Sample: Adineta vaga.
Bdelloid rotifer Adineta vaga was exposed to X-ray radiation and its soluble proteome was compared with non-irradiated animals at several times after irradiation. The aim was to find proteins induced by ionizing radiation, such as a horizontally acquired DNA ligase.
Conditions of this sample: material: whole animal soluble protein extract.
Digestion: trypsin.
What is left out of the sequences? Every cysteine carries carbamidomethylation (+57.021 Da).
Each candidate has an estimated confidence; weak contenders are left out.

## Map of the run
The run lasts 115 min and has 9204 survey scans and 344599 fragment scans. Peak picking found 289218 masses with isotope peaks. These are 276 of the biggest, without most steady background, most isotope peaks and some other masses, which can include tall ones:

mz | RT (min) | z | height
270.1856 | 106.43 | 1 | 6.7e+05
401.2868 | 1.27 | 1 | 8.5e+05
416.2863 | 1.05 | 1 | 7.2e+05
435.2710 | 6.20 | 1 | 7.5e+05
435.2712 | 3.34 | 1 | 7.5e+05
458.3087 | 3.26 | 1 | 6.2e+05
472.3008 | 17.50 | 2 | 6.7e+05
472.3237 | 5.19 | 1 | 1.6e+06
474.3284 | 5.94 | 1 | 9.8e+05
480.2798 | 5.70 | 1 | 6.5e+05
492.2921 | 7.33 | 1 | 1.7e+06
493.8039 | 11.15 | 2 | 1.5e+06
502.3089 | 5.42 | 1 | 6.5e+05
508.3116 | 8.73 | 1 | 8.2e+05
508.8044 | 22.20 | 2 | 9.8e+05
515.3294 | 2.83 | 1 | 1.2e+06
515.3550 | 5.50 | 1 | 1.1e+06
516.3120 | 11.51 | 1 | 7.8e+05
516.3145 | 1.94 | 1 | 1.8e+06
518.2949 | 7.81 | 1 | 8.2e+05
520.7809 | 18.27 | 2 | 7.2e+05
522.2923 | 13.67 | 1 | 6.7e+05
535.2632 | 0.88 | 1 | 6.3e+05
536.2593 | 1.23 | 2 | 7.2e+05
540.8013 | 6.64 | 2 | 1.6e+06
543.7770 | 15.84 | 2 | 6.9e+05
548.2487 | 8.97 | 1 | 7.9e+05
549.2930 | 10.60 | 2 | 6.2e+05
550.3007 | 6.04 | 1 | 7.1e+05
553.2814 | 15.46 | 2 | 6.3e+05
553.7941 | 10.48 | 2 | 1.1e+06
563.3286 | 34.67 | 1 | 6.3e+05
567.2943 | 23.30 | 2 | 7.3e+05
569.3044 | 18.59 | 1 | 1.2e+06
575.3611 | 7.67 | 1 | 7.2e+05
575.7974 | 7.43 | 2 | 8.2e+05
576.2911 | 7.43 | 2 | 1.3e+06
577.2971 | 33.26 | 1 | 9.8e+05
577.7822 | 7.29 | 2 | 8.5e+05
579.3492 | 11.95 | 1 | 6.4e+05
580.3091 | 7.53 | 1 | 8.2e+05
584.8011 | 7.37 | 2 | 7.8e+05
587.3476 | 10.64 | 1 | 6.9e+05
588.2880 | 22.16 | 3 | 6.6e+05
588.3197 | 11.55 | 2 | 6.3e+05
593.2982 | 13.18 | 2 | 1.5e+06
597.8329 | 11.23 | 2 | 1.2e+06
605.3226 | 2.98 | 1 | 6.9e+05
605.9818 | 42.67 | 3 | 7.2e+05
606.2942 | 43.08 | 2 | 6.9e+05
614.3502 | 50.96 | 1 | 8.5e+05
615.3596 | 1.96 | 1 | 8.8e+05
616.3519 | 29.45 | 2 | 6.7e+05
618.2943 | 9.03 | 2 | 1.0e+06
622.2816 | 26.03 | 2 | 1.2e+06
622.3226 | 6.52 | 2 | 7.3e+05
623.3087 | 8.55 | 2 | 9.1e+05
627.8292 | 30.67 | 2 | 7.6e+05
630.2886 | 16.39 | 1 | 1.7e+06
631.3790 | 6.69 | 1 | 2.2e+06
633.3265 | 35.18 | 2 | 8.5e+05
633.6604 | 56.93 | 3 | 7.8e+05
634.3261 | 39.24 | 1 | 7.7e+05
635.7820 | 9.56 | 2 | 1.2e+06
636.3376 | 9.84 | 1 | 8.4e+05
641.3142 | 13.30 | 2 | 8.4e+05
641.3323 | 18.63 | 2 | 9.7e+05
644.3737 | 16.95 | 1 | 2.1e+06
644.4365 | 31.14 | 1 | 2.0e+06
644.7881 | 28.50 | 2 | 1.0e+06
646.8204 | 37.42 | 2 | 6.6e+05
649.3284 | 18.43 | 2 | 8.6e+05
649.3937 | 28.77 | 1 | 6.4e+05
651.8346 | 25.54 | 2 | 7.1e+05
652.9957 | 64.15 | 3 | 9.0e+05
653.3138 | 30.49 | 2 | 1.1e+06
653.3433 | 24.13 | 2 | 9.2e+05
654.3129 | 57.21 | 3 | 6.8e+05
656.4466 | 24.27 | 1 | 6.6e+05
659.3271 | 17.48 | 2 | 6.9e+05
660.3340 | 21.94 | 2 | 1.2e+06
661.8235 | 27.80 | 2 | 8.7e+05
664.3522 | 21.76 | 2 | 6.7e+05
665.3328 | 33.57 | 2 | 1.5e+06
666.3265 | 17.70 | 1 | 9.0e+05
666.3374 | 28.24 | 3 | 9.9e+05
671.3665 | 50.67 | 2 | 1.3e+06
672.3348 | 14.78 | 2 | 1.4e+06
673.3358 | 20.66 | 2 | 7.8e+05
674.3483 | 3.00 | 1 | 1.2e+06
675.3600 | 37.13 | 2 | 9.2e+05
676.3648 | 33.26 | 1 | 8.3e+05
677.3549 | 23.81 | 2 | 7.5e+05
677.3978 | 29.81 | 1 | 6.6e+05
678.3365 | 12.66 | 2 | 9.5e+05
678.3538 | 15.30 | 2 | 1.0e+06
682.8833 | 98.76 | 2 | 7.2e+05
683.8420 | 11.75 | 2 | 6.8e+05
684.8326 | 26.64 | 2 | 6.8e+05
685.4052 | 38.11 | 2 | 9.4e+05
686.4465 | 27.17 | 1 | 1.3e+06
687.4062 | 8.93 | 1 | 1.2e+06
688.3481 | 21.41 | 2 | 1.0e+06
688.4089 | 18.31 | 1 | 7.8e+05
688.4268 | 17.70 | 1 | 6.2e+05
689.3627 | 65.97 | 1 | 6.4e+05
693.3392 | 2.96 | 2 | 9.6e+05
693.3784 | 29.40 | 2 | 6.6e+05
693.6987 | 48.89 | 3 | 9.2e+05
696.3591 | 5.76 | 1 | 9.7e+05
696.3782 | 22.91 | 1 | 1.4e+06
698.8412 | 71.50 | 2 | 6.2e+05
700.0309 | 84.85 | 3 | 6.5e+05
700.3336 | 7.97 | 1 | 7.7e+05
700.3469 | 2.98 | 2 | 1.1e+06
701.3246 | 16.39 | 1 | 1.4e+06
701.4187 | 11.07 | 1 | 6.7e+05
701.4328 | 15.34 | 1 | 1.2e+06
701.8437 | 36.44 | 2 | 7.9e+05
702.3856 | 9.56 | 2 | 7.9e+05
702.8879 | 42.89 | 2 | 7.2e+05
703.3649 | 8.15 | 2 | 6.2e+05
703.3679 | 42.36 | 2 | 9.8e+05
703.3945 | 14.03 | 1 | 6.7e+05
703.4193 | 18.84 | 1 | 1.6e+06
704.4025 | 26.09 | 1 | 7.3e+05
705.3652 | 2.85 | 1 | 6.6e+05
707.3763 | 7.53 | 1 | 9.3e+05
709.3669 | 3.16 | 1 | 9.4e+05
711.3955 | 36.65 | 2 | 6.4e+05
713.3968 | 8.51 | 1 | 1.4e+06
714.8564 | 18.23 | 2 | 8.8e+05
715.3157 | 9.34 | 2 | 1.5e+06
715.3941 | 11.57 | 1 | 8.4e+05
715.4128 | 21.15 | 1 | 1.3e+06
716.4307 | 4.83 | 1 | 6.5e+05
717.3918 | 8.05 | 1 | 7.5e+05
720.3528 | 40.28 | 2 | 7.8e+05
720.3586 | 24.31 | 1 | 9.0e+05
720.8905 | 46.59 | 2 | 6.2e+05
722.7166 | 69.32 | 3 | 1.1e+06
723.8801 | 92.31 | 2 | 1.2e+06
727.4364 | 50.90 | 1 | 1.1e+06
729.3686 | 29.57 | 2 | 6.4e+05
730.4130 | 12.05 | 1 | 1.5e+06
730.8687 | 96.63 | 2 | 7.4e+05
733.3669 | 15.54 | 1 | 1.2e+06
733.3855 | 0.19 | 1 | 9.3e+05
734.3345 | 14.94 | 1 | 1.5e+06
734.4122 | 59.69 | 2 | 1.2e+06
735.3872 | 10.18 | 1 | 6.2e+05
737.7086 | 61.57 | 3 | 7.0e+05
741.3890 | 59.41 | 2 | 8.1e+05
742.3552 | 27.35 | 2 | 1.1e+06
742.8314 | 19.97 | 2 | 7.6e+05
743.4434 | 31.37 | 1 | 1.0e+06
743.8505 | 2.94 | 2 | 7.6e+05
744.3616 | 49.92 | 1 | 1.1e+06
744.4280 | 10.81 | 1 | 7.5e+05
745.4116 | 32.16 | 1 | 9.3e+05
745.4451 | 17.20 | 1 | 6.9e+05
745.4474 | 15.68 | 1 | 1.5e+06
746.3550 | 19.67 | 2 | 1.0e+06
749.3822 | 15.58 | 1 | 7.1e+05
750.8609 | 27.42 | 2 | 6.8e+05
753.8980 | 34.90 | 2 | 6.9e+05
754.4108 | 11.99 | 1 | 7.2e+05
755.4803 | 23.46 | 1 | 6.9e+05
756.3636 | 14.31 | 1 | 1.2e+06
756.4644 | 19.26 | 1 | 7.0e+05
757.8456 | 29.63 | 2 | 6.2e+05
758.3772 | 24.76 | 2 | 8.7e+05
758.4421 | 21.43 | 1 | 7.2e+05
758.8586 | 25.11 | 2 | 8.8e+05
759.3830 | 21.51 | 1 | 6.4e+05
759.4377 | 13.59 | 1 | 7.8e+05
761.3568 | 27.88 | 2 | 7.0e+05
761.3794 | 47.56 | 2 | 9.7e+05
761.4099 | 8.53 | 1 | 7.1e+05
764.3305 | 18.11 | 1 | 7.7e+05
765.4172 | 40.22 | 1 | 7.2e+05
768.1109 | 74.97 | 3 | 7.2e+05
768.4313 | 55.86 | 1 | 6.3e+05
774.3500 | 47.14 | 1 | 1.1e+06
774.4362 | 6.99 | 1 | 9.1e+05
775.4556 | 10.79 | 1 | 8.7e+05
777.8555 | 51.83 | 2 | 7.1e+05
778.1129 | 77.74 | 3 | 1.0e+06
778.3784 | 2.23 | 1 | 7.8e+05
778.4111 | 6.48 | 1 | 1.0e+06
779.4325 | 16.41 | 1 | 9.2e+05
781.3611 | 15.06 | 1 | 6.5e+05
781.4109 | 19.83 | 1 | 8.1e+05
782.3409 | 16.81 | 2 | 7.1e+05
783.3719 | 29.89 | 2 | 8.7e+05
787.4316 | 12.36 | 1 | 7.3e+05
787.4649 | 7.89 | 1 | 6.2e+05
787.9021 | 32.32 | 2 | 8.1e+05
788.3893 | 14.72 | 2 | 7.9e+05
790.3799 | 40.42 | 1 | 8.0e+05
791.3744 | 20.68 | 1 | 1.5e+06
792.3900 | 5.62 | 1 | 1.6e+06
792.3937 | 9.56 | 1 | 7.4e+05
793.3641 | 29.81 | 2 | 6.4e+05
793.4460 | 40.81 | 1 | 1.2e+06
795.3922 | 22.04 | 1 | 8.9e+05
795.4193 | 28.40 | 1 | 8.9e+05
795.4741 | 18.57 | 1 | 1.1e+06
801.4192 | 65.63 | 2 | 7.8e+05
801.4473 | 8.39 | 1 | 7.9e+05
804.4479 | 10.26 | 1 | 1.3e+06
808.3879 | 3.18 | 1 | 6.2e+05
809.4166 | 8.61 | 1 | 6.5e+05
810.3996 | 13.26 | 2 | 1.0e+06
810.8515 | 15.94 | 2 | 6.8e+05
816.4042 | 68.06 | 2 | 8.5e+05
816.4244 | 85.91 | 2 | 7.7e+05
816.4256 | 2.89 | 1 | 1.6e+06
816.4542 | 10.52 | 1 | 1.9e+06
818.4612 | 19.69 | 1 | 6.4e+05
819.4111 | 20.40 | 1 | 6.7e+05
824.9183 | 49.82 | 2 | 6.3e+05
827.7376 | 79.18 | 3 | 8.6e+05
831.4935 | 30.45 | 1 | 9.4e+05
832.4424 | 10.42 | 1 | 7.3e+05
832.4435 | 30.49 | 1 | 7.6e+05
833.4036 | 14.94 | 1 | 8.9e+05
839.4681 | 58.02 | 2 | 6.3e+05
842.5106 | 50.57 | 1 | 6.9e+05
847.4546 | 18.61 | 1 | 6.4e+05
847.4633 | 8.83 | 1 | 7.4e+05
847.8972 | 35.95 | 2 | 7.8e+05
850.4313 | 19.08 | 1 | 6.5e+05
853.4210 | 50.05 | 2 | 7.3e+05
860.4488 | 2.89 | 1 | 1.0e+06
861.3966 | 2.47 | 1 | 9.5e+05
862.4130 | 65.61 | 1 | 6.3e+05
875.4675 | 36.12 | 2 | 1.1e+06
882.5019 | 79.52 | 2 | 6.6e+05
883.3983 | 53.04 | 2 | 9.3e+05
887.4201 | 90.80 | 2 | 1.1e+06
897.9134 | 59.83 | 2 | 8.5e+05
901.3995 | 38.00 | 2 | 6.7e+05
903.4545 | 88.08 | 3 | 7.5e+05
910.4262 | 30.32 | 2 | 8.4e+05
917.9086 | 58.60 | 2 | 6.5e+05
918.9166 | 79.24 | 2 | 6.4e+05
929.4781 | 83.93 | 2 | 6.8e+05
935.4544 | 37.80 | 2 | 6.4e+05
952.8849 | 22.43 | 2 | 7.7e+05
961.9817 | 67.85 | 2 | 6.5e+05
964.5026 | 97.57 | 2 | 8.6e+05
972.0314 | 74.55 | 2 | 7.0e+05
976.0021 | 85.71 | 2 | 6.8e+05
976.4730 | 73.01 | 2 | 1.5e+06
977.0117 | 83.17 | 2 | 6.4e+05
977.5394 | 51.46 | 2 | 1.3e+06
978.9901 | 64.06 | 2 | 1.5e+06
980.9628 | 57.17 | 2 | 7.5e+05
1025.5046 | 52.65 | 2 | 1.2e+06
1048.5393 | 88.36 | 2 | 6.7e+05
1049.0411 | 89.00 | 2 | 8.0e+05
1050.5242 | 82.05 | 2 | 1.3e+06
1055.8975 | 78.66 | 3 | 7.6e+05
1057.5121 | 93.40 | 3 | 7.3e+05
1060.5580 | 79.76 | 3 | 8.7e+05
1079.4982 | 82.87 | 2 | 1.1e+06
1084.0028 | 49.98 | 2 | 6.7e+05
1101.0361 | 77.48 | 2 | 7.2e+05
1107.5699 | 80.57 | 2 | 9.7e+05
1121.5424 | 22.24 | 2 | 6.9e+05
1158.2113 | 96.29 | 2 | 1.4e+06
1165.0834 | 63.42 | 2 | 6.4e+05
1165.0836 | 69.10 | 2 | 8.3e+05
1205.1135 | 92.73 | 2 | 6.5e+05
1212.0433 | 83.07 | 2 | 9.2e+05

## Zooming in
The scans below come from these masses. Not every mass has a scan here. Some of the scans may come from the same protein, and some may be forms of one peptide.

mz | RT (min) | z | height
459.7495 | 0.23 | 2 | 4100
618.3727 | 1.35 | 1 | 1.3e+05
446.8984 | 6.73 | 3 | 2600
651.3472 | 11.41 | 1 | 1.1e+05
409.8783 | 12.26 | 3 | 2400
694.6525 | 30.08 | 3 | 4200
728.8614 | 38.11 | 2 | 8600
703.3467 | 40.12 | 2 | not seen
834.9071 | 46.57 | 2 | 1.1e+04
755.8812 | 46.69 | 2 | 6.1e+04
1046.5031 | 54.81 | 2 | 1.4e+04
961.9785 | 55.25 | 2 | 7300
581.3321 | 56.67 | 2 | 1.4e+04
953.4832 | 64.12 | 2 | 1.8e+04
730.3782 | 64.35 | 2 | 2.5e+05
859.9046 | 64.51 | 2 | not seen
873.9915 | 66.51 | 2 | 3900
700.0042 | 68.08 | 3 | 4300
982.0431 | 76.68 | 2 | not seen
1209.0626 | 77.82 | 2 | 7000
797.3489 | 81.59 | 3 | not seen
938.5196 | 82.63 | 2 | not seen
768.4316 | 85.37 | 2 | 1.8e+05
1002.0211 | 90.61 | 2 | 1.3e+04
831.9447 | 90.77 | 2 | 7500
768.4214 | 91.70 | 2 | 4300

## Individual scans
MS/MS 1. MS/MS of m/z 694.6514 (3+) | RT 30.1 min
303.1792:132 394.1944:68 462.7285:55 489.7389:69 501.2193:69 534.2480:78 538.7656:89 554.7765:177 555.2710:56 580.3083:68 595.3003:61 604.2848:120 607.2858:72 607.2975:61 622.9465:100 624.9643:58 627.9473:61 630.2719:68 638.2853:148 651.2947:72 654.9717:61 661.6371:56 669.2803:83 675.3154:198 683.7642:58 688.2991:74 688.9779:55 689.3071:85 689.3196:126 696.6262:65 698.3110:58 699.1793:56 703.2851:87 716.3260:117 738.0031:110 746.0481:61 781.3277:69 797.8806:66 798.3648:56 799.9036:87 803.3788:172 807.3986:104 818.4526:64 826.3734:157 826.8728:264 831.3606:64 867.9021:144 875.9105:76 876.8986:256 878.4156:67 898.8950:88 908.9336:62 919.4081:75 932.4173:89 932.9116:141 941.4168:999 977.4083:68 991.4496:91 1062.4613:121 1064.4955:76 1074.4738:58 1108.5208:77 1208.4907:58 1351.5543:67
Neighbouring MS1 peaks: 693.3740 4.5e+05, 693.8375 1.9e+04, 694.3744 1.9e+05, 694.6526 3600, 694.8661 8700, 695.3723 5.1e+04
Matched peaks: 941.42 is y15++; 826.87 is y13++ isotope; 876.90 is y14++; 675.32 is y5; 803.38 is y6; 826.37 is y13++; 638.29 is y10++; 867.90 is y14-H2O++; 932.91 is y15-NH3++; 303.18 is y2; 604.28 is y4; 716.33 is y11++; 807.40 is b7; 932.42 is y15-H2O++; 689.31 is parent-NH3+++ isotope; 1064.50 is b9; 651.29 is b6; 501.22 is y8-NH3++; 627.95 is y15+++; 688.98 is parent-NH3+++
Assignment: TVETGYRPCSQQAWDQR - confident
From: protein kinase C (EDS130_LOCUS20696, A0A814Q429, Adineta ricciae)

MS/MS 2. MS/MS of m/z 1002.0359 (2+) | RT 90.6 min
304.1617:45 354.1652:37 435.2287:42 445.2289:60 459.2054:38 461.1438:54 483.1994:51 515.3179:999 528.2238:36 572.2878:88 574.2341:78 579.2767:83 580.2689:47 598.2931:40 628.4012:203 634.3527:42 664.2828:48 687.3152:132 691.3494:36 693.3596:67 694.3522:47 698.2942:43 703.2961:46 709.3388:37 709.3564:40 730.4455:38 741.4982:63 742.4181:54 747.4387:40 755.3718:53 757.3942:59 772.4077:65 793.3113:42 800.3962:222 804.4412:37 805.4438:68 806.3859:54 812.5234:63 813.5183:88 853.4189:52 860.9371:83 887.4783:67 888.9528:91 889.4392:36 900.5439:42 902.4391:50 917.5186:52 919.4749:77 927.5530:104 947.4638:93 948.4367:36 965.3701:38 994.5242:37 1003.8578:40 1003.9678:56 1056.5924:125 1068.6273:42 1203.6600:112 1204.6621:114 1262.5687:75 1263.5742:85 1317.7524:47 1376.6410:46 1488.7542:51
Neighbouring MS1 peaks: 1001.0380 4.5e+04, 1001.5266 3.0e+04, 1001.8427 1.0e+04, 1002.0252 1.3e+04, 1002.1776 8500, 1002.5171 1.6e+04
Matched peaks: 515.32 is y5; 800.40 is b7; 628.40 is y6; 687.32 is b6; 1056.59 is y10; 1204.66 is y11 isotope; 1203.66 is y11; 927.55 is y9; 947.46 is b8; 888.95 is y16++; 572.29 is b5; 1263.57 is b11 isotope; 919.47 is a8; 1262.57 is b11; 812.52 is y8; 461.14 is internal-GCQD; 1488.75 is b13
Assignment: LLGCQDLFEDALLPAVTK - confident
From: a variant or close relative of protein kinase C (EDS130_LOCUS20696, A0A814Q429, Adineta ricciae)

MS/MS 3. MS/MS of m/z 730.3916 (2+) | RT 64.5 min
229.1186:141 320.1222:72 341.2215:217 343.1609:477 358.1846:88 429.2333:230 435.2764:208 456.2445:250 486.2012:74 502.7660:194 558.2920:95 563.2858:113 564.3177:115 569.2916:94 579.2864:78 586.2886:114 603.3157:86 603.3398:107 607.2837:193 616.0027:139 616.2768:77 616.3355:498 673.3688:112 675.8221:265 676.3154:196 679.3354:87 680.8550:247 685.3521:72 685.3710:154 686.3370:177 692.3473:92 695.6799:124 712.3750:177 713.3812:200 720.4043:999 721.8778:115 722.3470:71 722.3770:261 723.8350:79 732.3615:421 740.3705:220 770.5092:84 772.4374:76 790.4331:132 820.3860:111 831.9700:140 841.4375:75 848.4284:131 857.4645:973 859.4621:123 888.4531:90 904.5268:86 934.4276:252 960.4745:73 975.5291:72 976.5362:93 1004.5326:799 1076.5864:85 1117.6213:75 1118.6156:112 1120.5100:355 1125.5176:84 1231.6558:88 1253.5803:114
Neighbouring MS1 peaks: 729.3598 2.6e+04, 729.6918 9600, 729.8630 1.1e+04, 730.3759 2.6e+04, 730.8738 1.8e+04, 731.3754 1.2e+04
Matched peaks: 720.40 is y6; 857.46 is y7; 1004.53 is y8; 616.34 is y10++; 343.16 is b3; 456.24 is b4; 680.86 is y11++; 429.23 is y7++; 740.37 is b6; 435.28 is y3; 502.77 is y8++; 712.38 is a6; 229.12 is b2; 564.32 is y4; 721.88 is parent-NH3++; 586.29 is b5-NH3; 1231.66 is y10; 603.32 is b5; 1117.62 is y9
Assignment: VENLFHGVEFLR - confident
From: Uncharacterized protein (BJG266_LOCUS15968, A0A814GVL9, Adineta steineri)

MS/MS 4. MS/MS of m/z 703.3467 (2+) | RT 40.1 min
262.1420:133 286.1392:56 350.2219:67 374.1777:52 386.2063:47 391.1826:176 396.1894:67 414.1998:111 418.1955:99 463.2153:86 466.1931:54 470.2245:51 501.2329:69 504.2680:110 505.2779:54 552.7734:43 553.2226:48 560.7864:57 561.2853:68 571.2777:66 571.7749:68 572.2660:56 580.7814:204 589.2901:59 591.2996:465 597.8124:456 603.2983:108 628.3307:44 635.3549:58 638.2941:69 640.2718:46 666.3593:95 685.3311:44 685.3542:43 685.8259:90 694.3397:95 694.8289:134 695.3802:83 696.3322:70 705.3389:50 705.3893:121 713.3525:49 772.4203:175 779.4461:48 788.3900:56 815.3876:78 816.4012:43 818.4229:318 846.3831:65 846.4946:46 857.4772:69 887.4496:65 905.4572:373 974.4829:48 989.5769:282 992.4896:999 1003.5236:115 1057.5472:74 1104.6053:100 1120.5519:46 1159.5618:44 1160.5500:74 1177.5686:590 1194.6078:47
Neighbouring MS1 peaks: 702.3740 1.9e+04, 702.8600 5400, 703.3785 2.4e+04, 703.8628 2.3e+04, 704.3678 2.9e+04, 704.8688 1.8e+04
Matched peaks: 992.49 is y9; 1177.57 is y11; 591.30 is y5; 905.46 is y8; 818.42 is y7; 580.78 is y11-NH3++; 391.18 is y3; 694.83 is parent-NH3++; 262.14 is y2; 414.20 is b4; 504.27 is y4; 694.34 is parent-H2O++; 815.39 is b8; 1160.55 is y11-NH3; 501.23 is b5; 561.29 is y10++ isotope; 396.19 is b4-H2O; 887.45 is y8-H2O; 589.29 is y11++; 560.79 is y10++; 286.14 is b3; 974.48 is y9-H2O; 386.21 is a4; 1120.55 is y10; 1159.56 is y11-H2O
Assignment: DLGQSSNLSLEDK - confident
From: Calx-beta domain-containing protein (EDS130_LOCUS12621, A0A814DMH8, Adineta ricciae)

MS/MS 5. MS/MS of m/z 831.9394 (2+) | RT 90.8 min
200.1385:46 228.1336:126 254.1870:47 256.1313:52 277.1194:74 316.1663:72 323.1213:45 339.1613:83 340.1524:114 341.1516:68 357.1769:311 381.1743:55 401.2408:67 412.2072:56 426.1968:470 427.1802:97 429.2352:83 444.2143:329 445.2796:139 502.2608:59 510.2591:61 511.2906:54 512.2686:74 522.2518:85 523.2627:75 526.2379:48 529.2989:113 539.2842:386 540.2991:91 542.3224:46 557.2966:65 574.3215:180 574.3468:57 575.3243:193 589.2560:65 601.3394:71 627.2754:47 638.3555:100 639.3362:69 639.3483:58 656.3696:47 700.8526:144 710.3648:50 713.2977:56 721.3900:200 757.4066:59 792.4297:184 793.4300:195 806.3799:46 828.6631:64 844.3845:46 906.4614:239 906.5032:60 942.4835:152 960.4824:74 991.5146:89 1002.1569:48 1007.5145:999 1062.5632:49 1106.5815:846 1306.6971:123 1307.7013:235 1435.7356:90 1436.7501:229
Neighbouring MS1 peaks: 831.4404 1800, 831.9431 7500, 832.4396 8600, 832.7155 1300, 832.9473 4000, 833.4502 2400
Matched peaks: 1106.58 is y9; 426.20 is b4-H2O; 539.28 is b5-H2O; 444.21 is b4; 357.18 is b3; 906.46 is y7; 228.13 is b2; 1306.70 is y11; 340.15 is b3-NH3; 529.30 is a5; 427.18 is b4-NH3; 1435.74 is y12; 339.16 is b3-H2O; 601.34 is y10-H2O++; 401.24 is internal-SLLS; 557.30 is b5; 757.41 is b7; 200.14 is a2
Assignment: INESLLSFNRNIDK - probable
From: a variant or close relative of Uncharacterized protein (BJG266_LOCUS15968, A0A814GVL9, Adineta steineri)

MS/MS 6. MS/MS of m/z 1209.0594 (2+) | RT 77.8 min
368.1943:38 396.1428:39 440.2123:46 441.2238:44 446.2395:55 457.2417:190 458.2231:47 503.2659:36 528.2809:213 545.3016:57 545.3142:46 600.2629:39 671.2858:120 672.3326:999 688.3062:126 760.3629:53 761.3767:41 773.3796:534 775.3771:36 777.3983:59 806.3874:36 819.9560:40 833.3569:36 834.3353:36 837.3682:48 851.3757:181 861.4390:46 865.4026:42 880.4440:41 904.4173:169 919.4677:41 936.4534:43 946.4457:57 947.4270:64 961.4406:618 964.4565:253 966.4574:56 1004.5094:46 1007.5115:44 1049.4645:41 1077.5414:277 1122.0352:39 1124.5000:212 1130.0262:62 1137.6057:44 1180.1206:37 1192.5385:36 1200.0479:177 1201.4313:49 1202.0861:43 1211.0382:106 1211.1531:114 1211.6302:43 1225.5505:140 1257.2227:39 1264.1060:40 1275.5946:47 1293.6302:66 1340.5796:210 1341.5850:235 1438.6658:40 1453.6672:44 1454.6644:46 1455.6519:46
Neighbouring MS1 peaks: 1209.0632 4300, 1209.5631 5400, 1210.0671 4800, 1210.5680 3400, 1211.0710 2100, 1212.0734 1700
Matched peaks: 672.33 is y6; 961.44 is y9; 773.38 is y7; 1077.54 is b10; 964.46 is b9; 1341.59 is y12 isotope; 528.28 is b6; 1124.50 is y10; 1340.58 is y12; 457.24 is b5; 851.38 is b8; 1200.05 is parent-H2O++; 904.42 is y8; 1225.55 is y11; 688.31 is b7; 671.29 is b7-NH3; 1293.63 is b12; 947.43 is b9-NH3; 1130.03 is y20++; 946.45 is b9-H2O; 446.24 is y4; 1275.59 is b12-H2O; 1454.66 is y13 isotope; 440.21 is b5-NH3; 1453.67 is y13; 865.40 is y15++; 1438.67 is b13-H2O; 368.19 is b4-H2O; 833.36 is b8-H2O; 834.34 is b8-NH3
Assignment: SANLAACYLIDTYGMTPEEAAR - confident
From: Uncharacterized protein (BJG266_LOCUS15968, A0A814GVL9, Adineta steineri)

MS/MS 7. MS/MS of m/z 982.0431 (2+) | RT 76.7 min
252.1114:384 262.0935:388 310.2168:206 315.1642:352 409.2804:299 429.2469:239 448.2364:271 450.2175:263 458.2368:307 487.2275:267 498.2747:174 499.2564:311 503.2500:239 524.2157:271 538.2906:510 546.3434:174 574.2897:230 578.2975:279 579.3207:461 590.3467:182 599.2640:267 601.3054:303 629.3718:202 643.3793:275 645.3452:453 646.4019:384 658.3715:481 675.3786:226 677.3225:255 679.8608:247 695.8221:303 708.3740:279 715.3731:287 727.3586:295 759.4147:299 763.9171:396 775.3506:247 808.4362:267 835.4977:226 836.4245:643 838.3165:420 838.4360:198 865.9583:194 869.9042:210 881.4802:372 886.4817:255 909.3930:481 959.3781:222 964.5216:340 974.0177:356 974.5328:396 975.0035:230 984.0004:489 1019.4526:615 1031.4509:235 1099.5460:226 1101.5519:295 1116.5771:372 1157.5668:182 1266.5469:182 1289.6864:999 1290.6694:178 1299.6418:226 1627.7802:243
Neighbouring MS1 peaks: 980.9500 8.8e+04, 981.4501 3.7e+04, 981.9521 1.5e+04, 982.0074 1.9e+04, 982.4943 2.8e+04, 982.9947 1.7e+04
Matched peaks: 1289.69 is y10; 836.42 is y6; 579.32 is y4; 645.35 is y10++; 708.37 is y5; 808.44 is y13++; 886.48 is b8; 429.25 is b4-H2O
Assignment: SLFVNLPDKLQEIYQR - probable
From: Calx-beta domain-containing protein (EDS130_LOCUS12621, A0A814DMH8, Adineta ricciae)

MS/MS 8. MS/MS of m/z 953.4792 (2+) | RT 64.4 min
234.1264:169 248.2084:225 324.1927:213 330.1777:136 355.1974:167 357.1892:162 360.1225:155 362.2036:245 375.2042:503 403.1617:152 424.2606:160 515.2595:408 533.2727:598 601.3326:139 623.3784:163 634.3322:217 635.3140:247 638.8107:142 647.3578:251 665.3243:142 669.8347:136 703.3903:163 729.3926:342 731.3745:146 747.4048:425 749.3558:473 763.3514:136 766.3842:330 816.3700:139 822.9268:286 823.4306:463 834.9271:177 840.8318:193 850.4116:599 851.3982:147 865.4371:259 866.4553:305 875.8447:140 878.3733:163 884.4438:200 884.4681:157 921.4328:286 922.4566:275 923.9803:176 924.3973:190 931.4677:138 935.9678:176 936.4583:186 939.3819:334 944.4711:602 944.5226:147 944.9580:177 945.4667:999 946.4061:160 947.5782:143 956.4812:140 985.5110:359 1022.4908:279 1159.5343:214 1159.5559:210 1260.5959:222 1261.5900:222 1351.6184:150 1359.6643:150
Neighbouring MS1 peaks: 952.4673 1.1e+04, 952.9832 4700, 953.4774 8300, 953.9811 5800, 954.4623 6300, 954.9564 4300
Matched peaks: 944.47 is parent-H2O++; 850.41 is y7; 533.27 is b5; 375.20 is b3; 749.36 is y6; 823.43 is y15++ isotope; 747.40 is b7; 515.26 is b5-H2O; 985.51 is b9; 729.39 is b7-H2O; 766.38 is y14++; 866.46 is b8-H2O; 822.93 is y15++; 921.43 is y8; 1022.49 is y9; 635.31 is y5; 362.20 is y3; 1260.60 is y11; 1261.59 is y11 isotope; 1159.56 is y10; 944.96 is parent-NH3++; 234.13 is a2; 357.19 is b3-H2O; 884.47 is b8
Assignment: NFISALTHTATNSWNTK - confident
From: Armadillo-like helical domain-containing protein (OKA104_LOCUS14361, A0A815JKY7, Adineta steineri)

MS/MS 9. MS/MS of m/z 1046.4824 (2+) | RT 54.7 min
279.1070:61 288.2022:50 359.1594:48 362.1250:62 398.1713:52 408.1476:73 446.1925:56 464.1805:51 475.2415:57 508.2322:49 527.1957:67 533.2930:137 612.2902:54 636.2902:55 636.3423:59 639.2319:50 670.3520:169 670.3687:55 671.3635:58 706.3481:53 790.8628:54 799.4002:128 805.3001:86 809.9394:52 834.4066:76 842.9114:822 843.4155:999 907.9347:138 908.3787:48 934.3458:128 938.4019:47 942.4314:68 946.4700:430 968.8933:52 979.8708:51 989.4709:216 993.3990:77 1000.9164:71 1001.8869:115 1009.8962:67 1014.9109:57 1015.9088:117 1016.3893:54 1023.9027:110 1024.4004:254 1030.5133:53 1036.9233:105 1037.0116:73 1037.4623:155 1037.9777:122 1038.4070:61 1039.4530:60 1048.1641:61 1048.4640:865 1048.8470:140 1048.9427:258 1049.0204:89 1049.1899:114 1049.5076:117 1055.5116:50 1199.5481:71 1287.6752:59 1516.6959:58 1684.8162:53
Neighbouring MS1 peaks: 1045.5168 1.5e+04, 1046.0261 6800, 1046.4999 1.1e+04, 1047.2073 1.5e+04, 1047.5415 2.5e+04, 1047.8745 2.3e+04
Matched peaks: 843.42 is y15++ isotope; 842.91 is y15++; 946.47 is y8; 670.35 is y6; 1037.46 is parent-H2O++; 533.29 is y5; 934.35 is b8; 799.40 is y7; 1037.98 is parent-NH3++; 805.30 is b7; 834.41 is y15-NH3++; 408.15 is b3; 1287.68 is y11; 1684.82 is y15
Assignment: DYEPADNELVFEHGEISK - probable
From: a variant or close relative of Calx-beta domain-containing protein (EDS130_LOCUS12621, A0A814DMH8, Adineta ricciae)

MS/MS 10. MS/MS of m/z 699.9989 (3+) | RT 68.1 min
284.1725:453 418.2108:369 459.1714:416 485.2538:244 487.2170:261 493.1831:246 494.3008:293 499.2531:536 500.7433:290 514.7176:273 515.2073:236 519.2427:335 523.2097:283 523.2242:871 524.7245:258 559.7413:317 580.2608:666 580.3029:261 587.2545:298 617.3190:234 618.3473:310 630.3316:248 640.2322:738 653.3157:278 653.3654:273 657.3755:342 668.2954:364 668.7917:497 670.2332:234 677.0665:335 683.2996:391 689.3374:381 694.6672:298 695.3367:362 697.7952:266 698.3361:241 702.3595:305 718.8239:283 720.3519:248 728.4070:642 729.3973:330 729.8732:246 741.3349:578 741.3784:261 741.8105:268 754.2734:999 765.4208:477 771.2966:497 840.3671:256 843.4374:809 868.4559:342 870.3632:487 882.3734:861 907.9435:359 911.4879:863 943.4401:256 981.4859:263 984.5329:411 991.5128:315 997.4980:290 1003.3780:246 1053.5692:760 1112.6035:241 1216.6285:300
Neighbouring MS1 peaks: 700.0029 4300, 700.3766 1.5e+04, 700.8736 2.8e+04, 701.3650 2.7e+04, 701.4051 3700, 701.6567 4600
Matched peaks: no ion series assigned
Assignment: no confident match

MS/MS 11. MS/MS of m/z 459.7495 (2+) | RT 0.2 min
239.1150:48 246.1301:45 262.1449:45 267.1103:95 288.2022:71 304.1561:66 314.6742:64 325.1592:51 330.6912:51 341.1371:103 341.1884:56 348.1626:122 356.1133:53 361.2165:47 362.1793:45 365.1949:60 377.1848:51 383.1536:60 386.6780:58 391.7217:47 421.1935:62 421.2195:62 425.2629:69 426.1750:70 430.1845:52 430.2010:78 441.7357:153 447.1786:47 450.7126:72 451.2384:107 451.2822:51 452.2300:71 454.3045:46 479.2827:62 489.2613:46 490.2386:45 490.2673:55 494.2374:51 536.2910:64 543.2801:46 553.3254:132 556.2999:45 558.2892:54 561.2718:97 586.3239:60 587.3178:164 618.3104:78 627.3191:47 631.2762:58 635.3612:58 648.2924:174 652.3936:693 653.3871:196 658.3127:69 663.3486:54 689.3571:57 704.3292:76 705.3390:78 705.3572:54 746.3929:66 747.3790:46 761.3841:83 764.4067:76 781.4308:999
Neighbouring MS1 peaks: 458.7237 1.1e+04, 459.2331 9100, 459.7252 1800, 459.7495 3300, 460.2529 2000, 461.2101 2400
Matched peaks: 781.43 is y6; 652.39 is y5; 553.33 is y4; 348.16 is b3-H2O; 451.24 is parent-NH3++; 267.11 is b2; 764.41 is y6-NH3; 288.20 is y2; 425.26 is y3; 536.29 is y4-NH3; 365.19 is internal-VQH; 635.36 is y5-NH3; 494.24 is b4; 239.12 is a2
Assignment: HEVQHLR - confident
From: Uncharacterized protein (BJG266_LOCUS15968, A0A814GVL9, Adineta steineri)

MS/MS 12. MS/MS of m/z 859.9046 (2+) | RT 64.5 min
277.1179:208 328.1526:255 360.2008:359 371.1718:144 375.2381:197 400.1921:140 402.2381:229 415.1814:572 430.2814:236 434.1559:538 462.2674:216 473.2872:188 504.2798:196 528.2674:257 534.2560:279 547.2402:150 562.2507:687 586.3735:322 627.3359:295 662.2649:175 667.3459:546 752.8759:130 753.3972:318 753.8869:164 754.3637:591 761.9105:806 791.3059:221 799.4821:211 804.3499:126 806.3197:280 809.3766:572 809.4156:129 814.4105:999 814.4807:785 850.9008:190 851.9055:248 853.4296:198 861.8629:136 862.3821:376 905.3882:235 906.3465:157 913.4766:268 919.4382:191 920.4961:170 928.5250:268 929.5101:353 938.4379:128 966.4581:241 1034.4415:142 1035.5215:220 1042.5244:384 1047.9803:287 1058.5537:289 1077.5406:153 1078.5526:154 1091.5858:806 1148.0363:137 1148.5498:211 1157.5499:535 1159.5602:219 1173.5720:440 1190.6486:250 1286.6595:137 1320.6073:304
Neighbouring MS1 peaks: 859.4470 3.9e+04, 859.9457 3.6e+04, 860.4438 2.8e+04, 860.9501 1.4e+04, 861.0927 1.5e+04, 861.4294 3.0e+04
Matched peaks: 814.41 is y6; 562.25 is b5; 809.38 is y13++; 667.35 is y5; 1157.55 is y9; 1042.52 is y8; 1320.61 is y10; 806.32 is b7; 534.26 is a5; 913.48 is y7; 328.15 is b3; 905.39 is b8; 375.24 is y3; 504.28 is y4; 850.90 is parent-H2O++; 1034.44 is b9-H2O
Assignment: TPEAYDEVFYETVR - confident
From: Armadillo-like helical domain-containing protein (OKA104_LOCUS14361, A0A815JKY7, Adineta steineri)

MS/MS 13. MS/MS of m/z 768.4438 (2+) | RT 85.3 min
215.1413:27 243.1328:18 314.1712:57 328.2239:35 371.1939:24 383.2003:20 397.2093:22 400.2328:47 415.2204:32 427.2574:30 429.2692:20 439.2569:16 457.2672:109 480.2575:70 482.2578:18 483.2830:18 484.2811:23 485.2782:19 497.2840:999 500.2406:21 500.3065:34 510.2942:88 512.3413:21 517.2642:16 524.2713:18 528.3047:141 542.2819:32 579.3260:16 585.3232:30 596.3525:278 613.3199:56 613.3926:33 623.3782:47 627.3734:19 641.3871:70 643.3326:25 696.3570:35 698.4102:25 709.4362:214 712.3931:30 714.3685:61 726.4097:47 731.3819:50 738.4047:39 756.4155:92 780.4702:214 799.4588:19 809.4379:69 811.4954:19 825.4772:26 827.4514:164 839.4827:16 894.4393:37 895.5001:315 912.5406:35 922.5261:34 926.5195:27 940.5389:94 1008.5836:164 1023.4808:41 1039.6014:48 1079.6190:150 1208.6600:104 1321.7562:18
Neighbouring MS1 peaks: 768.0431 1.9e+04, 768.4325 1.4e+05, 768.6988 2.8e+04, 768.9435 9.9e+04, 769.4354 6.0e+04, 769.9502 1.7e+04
Matched peaks: no ion series assigned
Assignment: unidentified

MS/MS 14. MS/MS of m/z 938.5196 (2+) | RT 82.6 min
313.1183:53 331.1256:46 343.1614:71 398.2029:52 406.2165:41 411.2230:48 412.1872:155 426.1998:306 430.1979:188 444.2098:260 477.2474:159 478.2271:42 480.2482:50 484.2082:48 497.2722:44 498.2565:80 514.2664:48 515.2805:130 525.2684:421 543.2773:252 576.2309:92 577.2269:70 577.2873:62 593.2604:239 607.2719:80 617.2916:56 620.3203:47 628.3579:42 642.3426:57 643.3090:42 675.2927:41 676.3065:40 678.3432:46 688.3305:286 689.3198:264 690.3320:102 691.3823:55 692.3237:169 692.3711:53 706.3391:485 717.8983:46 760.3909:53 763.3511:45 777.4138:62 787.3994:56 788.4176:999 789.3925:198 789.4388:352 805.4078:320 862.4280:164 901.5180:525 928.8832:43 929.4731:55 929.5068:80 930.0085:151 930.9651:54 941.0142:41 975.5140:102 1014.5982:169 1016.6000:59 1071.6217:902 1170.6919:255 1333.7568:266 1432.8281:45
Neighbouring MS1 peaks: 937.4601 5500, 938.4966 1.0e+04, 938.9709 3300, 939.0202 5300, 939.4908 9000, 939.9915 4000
Matched peaks: 1071.62 is y10; 901.52 is y8; 706.34 is b6; 525.27 is b5-H2O; 805.41 is b7; 426.20 is b4-H2O; 688.33 is b6-H2O; 1333.76 is y12; 689.32 is b6-NH3; 444.21 is b4; 1170.69 is y11; 543.28 is b5; 1014.60 is y9; 862.43 is b8; 477.25 is y4; 930.01 is parent-NH3++; 515.28 is a5; 975.51 is b9; 929.51 is parent-H2O++; 343.16 is b3; 777.41 is a7; 787.40 is b7-H2O; 691.38 is y6; 514.27 is internal-PTIAM; 331.13 is internal-DNT; 678.34 is a6; 1432.83 is y13; 478.23 is internal-NTVY; 406.22 is y3
Assignment: IDNTVYVGILPTIAMQK - confident
From: Uncharacterized protein (BJG266_LOCUS15968, A0A814GVL9, Adineta steineri)

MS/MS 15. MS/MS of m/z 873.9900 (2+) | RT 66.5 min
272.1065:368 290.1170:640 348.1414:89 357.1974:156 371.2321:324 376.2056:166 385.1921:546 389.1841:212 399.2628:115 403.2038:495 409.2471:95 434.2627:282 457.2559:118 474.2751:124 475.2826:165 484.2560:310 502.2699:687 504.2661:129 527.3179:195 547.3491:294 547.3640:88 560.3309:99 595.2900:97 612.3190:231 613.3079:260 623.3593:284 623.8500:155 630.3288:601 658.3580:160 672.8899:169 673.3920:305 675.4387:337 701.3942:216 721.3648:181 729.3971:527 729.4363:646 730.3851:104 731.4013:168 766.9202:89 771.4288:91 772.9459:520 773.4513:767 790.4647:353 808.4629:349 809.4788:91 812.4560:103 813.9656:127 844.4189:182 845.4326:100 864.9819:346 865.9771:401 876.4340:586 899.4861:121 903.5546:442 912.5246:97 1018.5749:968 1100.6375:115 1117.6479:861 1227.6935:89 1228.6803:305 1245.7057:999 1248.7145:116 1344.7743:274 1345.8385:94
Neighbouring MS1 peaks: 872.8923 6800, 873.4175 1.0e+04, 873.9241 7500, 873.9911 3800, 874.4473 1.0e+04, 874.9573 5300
Matched peaks: 1245.71 is y11; 1018.57 is y9; 1117.65 is y10; 773.45 is y7-NH3; 502.27 is b5; 729.44 is y13++; 290.12 is b3; 630.33 is b6; 385.19 is b4-H2O; 729.40 is b7; 772.95 is y14++; 403.20 is b4; 903.55 is y8; 272.11 is b3-H2O; 790.46 is y7; 808.46 is y15++; 864.98 is parent-H2O++; 675.44 is y6; 371.23 is internal-ASLV; 484.26 is b5-H2O; 1228.68 is y11-NH3; 547.35 is y5; 623.36 is y11++; 434.26 is y4; 1344.77 is y12; 613.31 is b6-NH3; 612.32 is b6-H2O; 844.42 is b8; 672.89 is y12++; 474.28 is a5; 1100.64 is y10-NH3; 1227.69 is y11-H2O
Assignment: MASLVQVDIDKLSVTK - likely; or MASLVQVDLDKLSVTK - unlikely
Leucine and isoleucine cannot be told apart here.
From: Calx-beta domain-containing protein (EDS130_LOCUS12621, A0A814DMH8, Adineta ricciae)

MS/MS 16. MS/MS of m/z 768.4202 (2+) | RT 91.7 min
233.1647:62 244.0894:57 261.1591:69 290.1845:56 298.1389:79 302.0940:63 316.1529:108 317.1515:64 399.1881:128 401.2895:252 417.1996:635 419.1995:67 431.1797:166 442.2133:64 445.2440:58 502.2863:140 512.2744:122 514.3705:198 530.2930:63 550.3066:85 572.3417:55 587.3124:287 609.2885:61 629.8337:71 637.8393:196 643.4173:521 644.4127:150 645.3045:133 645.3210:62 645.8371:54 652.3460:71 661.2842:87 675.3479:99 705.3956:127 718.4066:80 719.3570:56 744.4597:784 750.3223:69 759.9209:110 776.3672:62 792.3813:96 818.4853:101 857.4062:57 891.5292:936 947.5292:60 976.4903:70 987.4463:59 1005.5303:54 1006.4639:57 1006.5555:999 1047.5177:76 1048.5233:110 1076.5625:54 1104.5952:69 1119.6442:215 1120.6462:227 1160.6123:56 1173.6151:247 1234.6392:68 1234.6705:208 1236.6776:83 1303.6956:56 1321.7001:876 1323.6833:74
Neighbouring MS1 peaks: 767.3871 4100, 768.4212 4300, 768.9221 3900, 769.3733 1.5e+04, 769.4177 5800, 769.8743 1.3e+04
Matched peaks: 1006.56 is y8; 891.53 is y7; 1321.70 is y11; 744.46 is y6; 417.20 is b4; 643.42 is y5; 401.29 is y3; 1120.65 is y9 isotope; 1119.64 is y9; 1234.67 is y10; 514.37 is y4; 431.18 is internal-SDLD; 645.30 is b6; 399.19 is b4-H2O; 512.27 is b5-H2O; 316.15 is internal-ISD; 792.38 is b7; 298.14 is internal-ISD-H2O; 652.35 is y11-H2O++; 1303.70 is y11-H2O
Assignment: TISDLDFTEILLR - confident
From: Uncharacterized protein (BJG266_LOCUS15968, A0A814GVL9, Adineta steineri)
Apparently also in the isolation window: LFTPEEISAMVLGK [z=2] - 261.16 is b2; 705.40 is y7; 818.49 is y8; 947.53 is y9; 1076.56 is y10; 1173.62 is y11

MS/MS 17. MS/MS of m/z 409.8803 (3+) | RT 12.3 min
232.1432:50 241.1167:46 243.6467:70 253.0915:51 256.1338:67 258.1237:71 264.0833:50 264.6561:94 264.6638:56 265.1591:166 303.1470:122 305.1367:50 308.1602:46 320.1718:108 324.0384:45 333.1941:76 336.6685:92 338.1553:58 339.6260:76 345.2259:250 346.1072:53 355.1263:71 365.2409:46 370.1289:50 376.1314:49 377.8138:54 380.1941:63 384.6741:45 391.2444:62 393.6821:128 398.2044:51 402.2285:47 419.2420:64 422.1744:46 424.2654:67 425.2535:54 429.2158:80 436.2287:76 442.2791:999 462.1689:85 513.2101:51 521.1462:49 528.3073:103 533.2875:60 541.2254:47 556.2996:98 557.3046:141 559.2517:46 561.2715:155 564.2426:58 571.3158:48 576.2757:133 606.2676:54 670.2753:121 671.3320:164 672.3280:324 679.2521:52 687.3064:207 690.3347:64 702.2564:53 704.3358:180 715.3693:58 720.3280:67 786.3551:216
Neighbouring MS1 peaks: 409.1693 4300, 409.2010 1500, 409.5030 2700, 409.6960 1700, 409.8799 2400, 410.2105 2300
Matched peaks: no ion series assigned
Assignment: unknown

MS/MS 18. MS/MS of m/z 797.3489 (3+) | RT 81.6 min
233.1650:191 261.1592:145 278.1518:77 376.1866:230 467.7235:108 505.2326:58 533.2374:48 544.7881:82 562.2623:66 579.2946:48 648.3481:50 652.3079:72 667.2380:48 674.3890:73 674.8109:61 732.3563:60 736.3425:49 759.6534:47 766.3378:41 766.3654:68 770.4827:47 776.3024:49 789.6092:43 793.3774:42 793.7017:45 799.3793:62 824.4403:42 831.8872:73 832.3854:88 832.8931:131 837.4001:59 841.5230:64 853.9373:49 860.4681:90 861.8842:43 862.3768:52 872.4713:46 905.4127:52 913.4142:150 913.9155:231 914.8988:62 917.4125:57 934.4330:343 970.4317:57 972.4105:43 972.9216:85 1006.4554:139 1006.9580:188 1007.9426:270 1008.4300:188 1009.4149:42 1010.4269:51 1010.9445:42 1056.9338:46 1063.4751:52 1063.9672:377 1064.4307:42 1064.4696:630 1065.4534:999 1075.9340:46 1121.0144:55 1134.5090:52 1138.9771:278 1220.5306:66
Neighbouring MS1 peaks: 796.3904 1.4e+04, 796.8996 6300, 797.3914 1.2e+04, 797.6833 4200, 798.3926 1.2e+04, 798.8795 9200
Matched peaks: 1065.45 is y18++; 1138.98 is y19++; 1007.94 is y17++; 376.19 is b3; 233.17 is a2; 261.16 is b2; 278.15 is y2; 562.26 is y5-NH3; 1220.53 is y10; 914.90 is y15++; 837.40 is y7-H2O; 970.43 is y8; 579.29 is y5; 759.65 is y19+++; 1056.93 is b18++; 972.41 is y16++
Assignment: IFDADDDQHLSYDEFMAVMK - probable
From: Uncharacterized protein (BJG266_LOCUS15968, A0A814GVL9, Adineta steineri)

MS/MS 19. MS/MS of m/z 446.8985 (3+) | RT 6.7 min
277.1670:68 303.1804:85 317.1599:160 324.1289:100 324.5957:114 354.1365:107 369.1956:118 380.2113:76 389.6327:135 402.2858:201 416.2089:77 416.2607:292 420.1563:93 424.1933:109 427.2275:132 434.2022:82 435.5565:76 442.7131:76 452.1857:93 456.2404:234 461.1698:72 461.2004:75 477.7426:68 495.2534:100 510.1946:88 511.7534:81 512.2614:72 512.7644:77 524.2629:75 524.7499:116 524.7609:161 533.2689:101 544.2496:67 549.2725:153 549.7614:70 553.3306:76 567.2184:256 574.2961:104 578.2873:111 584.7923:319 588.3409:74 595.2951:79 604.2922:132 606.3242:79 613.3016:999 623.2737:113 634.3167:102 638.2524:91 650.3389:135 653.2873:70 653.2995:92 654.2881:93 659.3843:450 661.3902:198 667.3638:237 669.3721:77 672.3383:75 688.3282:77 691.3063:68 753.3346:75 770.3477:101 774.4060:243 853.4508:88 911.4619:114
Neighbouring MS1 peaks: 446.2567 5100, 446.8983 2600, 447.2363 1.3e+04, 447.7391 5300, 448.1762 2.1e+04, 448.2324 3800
Matched peaks: 613.30 is y12++; 659.38 is y6; 584.79 is y11++; 774.41 is y7; 456.24 is y8++; 402.29 is y3; 549.27 is y10++; 604.29 is y12-H2O++; 911.46 is y8; 324.13 is internal-GEH; 511.75 is y9-H2O++; 588.34 is y5
Assignment: LGAGEHDAADVKR - confident
From: protein kinase C (EDS130_LOCUS20696, A0A814Q429, Adineta ricciae)

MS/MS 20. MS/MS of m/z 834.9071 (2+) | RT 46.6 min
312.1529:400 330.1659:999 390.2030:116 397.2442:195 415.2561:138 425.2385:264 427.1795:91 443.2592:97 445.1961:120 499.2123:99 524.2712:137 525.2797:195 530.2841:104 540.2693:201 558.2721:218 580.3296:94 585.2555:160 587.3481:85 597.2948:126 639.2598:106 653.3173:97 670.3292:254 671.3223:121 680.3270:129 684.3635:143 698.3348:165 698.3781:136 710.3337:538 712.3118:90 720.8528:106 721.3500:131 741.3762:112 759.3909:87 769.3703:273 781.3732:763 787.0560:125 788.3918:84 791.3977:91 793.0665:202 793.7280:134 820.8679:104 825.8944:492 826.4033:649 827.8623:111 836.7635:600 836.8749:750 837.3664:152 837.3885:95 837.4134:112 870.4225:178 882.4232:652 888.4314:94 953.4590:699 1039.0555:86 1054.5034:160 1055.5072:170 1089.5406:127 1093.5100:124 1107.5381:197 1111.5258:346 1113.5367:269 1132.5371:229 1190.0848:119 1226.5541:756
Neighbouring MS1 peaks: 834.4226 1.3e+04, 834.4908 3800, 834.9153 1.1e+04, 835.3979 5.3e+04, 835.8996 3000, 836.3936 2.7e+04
Matched peaks: 330.17 is b3; 781.37 is y7; 1226.55 is y12; 953.46 is y9; 882.42 is y8; 826.40 is parent-H2O++ isotope; 710.33 is y6; 825.89 is parent-H2O++; 312.15 is b3-H2O; 1111.53 is y11; 769.37 is b8-H2O; 425.24 is b4-H2O; 670.33 is y13++; 558.27 is b5; 540.27 is b5-H2O; 870.42 is b9-H2O; 1055.51 is y10 isotope; 698.33 is b7-H2O; 1054.50 is y10; 524.27 is y4; 721.35 is y14++ isotope; 597.29 is b6-H2O; 1093.51 is y11-H2O; 445.20 is internal-DTID; 720.85 is y14++; 530.28 is a5; 653.32 is y5; 888.43 is b9
Assignment: LDTIDGTATAGEDYVK - confident
From: Calx-beta domain-containing protein (EDS130_LOCUS12621, A0A814DMH8, Adineta ricciae)

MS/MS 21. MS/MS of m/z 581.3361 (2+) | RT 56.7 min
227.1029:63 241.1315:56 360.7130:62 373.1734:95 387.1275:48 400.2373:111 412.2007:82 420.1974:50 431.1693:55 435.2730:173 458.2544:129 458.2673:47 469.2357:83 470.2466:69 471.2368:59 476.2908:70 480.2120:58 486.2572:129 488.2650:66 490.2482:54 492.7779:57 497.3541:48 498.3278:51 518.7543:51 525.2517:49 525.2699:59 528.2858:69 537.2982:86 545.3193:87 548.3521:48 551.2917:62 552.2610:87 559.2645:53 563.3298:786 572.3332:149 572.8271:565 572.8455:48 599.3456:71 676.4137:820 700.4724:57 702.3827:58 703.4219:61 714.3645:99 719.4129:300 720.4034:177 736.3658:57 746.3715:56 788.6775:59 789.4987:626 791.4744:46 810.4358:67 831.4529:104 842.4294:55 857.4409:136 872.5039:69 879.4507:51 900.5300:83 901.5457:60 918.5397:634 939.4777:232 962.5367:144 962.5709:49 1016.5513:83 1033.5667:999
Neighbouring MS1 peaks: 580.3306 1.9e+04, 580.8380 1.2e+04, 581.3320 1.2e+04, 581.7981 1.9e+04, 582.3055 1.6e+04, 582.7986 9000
Matched peaks: 1033.57 is y8; 676.41 is y5; 563.33 is y4; 918.54 is y7; 789.50 is y6; 572.83 is parent-NH3++; 435.27 is y3; 572.33 is parent-H2O++; 857.44 is b7-NH3; 486.26 is b4; 373.17 is b3; 545.32 is y4-H2O; 900.53 is y7-H2O; 469.24 is b4-NH3; 1016.55 is y8-NH3; 599.35 is b5; 227.10 is b2-NH3
Assignment: KDELLQFLR - confident
From: Calx-beta domain-containing protein (EDS130_LOCUS12621, A0A814DMH8, Adineta ricciae)

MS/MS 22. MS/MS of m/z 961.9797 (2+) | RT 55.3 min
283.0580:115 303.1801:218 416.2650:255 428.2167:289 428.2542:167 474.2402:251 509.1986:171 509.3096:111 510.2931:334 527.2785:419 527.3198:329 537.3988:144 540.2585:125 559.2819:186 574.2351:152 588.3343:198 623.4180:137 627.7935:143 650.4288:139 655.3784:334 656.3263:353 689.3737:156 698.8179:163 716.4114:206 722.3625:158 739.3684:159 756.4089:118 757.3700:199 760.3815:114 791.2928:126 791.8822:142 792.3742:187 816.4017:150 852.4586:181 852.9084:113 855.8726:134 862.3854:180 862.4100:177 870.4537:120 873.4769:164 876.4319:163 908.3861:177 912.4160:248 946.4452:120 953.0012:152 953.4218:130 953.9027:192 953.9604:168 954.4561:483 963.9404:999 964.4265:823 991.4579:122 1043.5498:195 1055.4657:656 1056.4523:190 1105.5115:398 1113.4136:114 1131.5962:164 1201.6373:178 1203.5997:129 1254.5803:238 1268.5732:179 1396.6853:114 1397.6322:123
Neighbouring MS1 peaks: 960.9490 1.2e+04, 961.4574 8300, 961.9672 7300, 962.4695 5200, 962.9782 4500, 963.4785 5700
Matched peaks: 1105.51 is y9; 510.29 is b5-NH3; 655.38 is b6; 527.32 is b5; 416.27 is y3; 303.18 is y2; 716.41 is y6; 1268.57 is y10; 428.25 is b4; 698.82 is y11++; 876.43 is y7; 791.88 is y13++; 991.46 is y8; 509.31 is b5-H2O
Assignment: NLLSVQYNDCSNVIQR - confident
From: FIST C-domain domain-containing protein (XAT740_LOCUS40646, A0A815UTR4, Adineta ricciae)

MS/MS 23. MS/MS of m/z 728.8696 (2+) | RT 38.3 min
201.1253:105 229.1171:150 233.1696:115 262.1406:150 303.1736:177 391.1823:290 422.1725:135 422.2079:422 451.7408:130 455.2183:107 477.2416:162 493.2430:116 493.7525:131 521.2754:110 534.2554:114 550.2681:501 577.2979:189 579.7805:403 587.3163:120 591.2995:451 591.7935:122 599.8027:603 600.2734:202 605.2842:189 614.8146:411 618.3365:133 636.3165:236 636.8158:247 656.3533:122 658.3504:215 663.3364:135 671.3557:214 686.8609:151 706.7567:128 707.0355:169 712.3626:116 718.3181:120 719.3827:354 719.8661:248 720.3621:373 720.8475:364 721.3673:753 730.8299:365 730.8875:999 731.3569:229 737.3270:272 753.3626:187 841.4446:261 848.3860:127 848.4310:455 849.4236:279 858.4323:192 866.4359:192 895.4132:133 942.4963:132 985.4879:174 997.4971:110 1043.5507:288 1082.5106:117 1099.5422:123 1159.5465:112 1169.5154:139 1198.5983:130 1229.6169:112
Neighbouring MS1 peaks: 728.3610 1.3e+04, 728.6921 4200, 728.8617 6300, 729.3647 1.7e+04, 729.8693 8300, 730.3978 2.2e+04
Matched peaks: 848.43 is b8-H2O; 591.30 is y5; 614.81 is y11++; 720.36 is parent-NH3++; 391.18 is y3; 1043.55 is y9; 849.42 is b8-NH3; 841.44 is y7; 719.87 is parent-H2O++; 671.36 is y12++; 866.44 is b8; 577.30 is y10-H2O++; 753.36 is b7; 477.24 is b9++; 229.12 is b2; 262.14 is y2; 942.50 is y8; 201.13 is a2
Assignment: DLGQTTHLSLEDK - confident
From: a variant or close relative of Calx-beta domain-containing protein (EDS130_LOCUS12621, A0A814DMH8, Adineta ricciae)

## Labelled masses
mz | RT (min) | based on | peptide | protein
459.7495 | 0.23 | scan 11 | HEVQHLR | Uncharacterized protein (A0A814GVL9)
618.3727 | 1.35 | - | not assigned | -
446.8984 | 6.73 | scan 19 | LGAGEHDAADVKR | protein kinase C (A0A814Q429)
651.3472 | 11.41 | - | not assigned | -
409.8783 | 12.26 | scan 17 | not assigned | -
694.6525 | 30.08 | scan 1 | TVETGYRPCSQQAWDQR | protein kinase C (A0A814Q429)
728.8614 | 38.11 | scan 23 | DLGQTTHLSLEDK | a variant or close relative of Calx-beta domain-containing protein (A0A814DMH8)
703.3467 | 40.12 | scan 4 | DLGQSSNLSLEDK | Calx-beta domain-containing protein (A0A814DMH8)
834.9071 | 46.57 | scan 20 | LDTIDGTATAGEDYVK | Calx-beta domain-containing protein (A0A814DMH8)
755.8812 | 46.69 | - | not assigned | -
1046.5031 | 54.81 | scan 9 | DYEPADNELVFEHGEISK | a variant or close relative of Calx-beta domain-containing protein (A0A814DMH8)
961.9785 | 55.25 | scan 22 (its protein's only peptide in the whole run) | NLLSVQYNDCSNVIQR | FIST C-domain domain-containing protein (A0A815UTR4) (rests on one peptide)
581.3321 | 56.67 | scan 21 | KDELLQFLR | Calx-beta domain-containing protein (A0A814DMH8)
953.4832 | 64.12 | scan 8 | NFISALTHTATNSWNTK | Armadillo-like helical domain-containing protein (A0A815JKY7)
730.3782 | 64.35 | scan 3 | VENLFHGVEFLR | Uncharacterized protein (A0A814GVL9)
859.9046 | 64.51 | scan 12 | TPEAYDEVFYETVR | Armadillo-like helical domain-containing protein (A0A815JKY7)
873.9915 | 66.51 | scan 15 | MASLVQVDIDKLSVTK (I or L uncertain) | Calx-beta domain-containing protein (A0A814DMH8)
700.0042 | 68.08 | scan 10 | not assigned | -
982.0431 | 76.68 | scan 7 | SLFVNLPDKLQEIYQR | Calx-beta domain-containing protein (A0A814DMH8)
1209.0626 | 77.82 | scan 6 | SANLAACYLIDTYGMTPEEAAR | Uncharacterized protein (A0A814GVL9)
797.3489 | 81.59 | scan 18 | IFDADDDQHLSYDEFMAVMK | Uncharacterized protein (A0A814GVL9)
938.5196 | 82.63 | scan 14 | IDNTVYVGILPTIAMQK | Uncharacterized protein (A0A814GVL9)
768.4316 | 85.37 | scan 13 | not assigned | -
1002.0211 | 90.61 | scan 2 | LLGCQDLFEDALLPAVTK | a variant or close relative of protein kinase C (A0A814Q429)
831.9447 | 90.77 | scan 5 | INESLLSFNRNIDK | a variant or close relative of Uncharacterized protein (A0A814GVL9)
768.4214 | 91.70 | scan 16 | TISDLDFTEILLR | Uncharacterized protein (A0A814GVL9)

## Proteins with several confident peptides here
- Scans 1, 2 and 19: 3 peptides of protein kinase C (EDS130_LOCUS20696, A0A814Q429, Adineta ricciae) or of its close relatives.
- Scans 3, 5, 6, 11, 14, 16 and 18: 7 peptides of Uncharacterized protein (BJG266_LOCUS15968, A0A814GVL9, Adineta steineri) or of its close relatives.
- Scans 4, 7, 9, 15, 20, 21 and 23: 7 peptides of Calx-beta domain-containing protein (EDS130_LOCUS12621, A0A814DMH8, Adineta ricciae) or of its close relatives.
- Scans 8 and 12: 2 peptides of Armadillo-like helical domain-containing protein (OKA104_LOCUS14361, A0A815JKY7, Adineta steineri). These scans cover residues 314-330 and 550-563 of its 698 residues.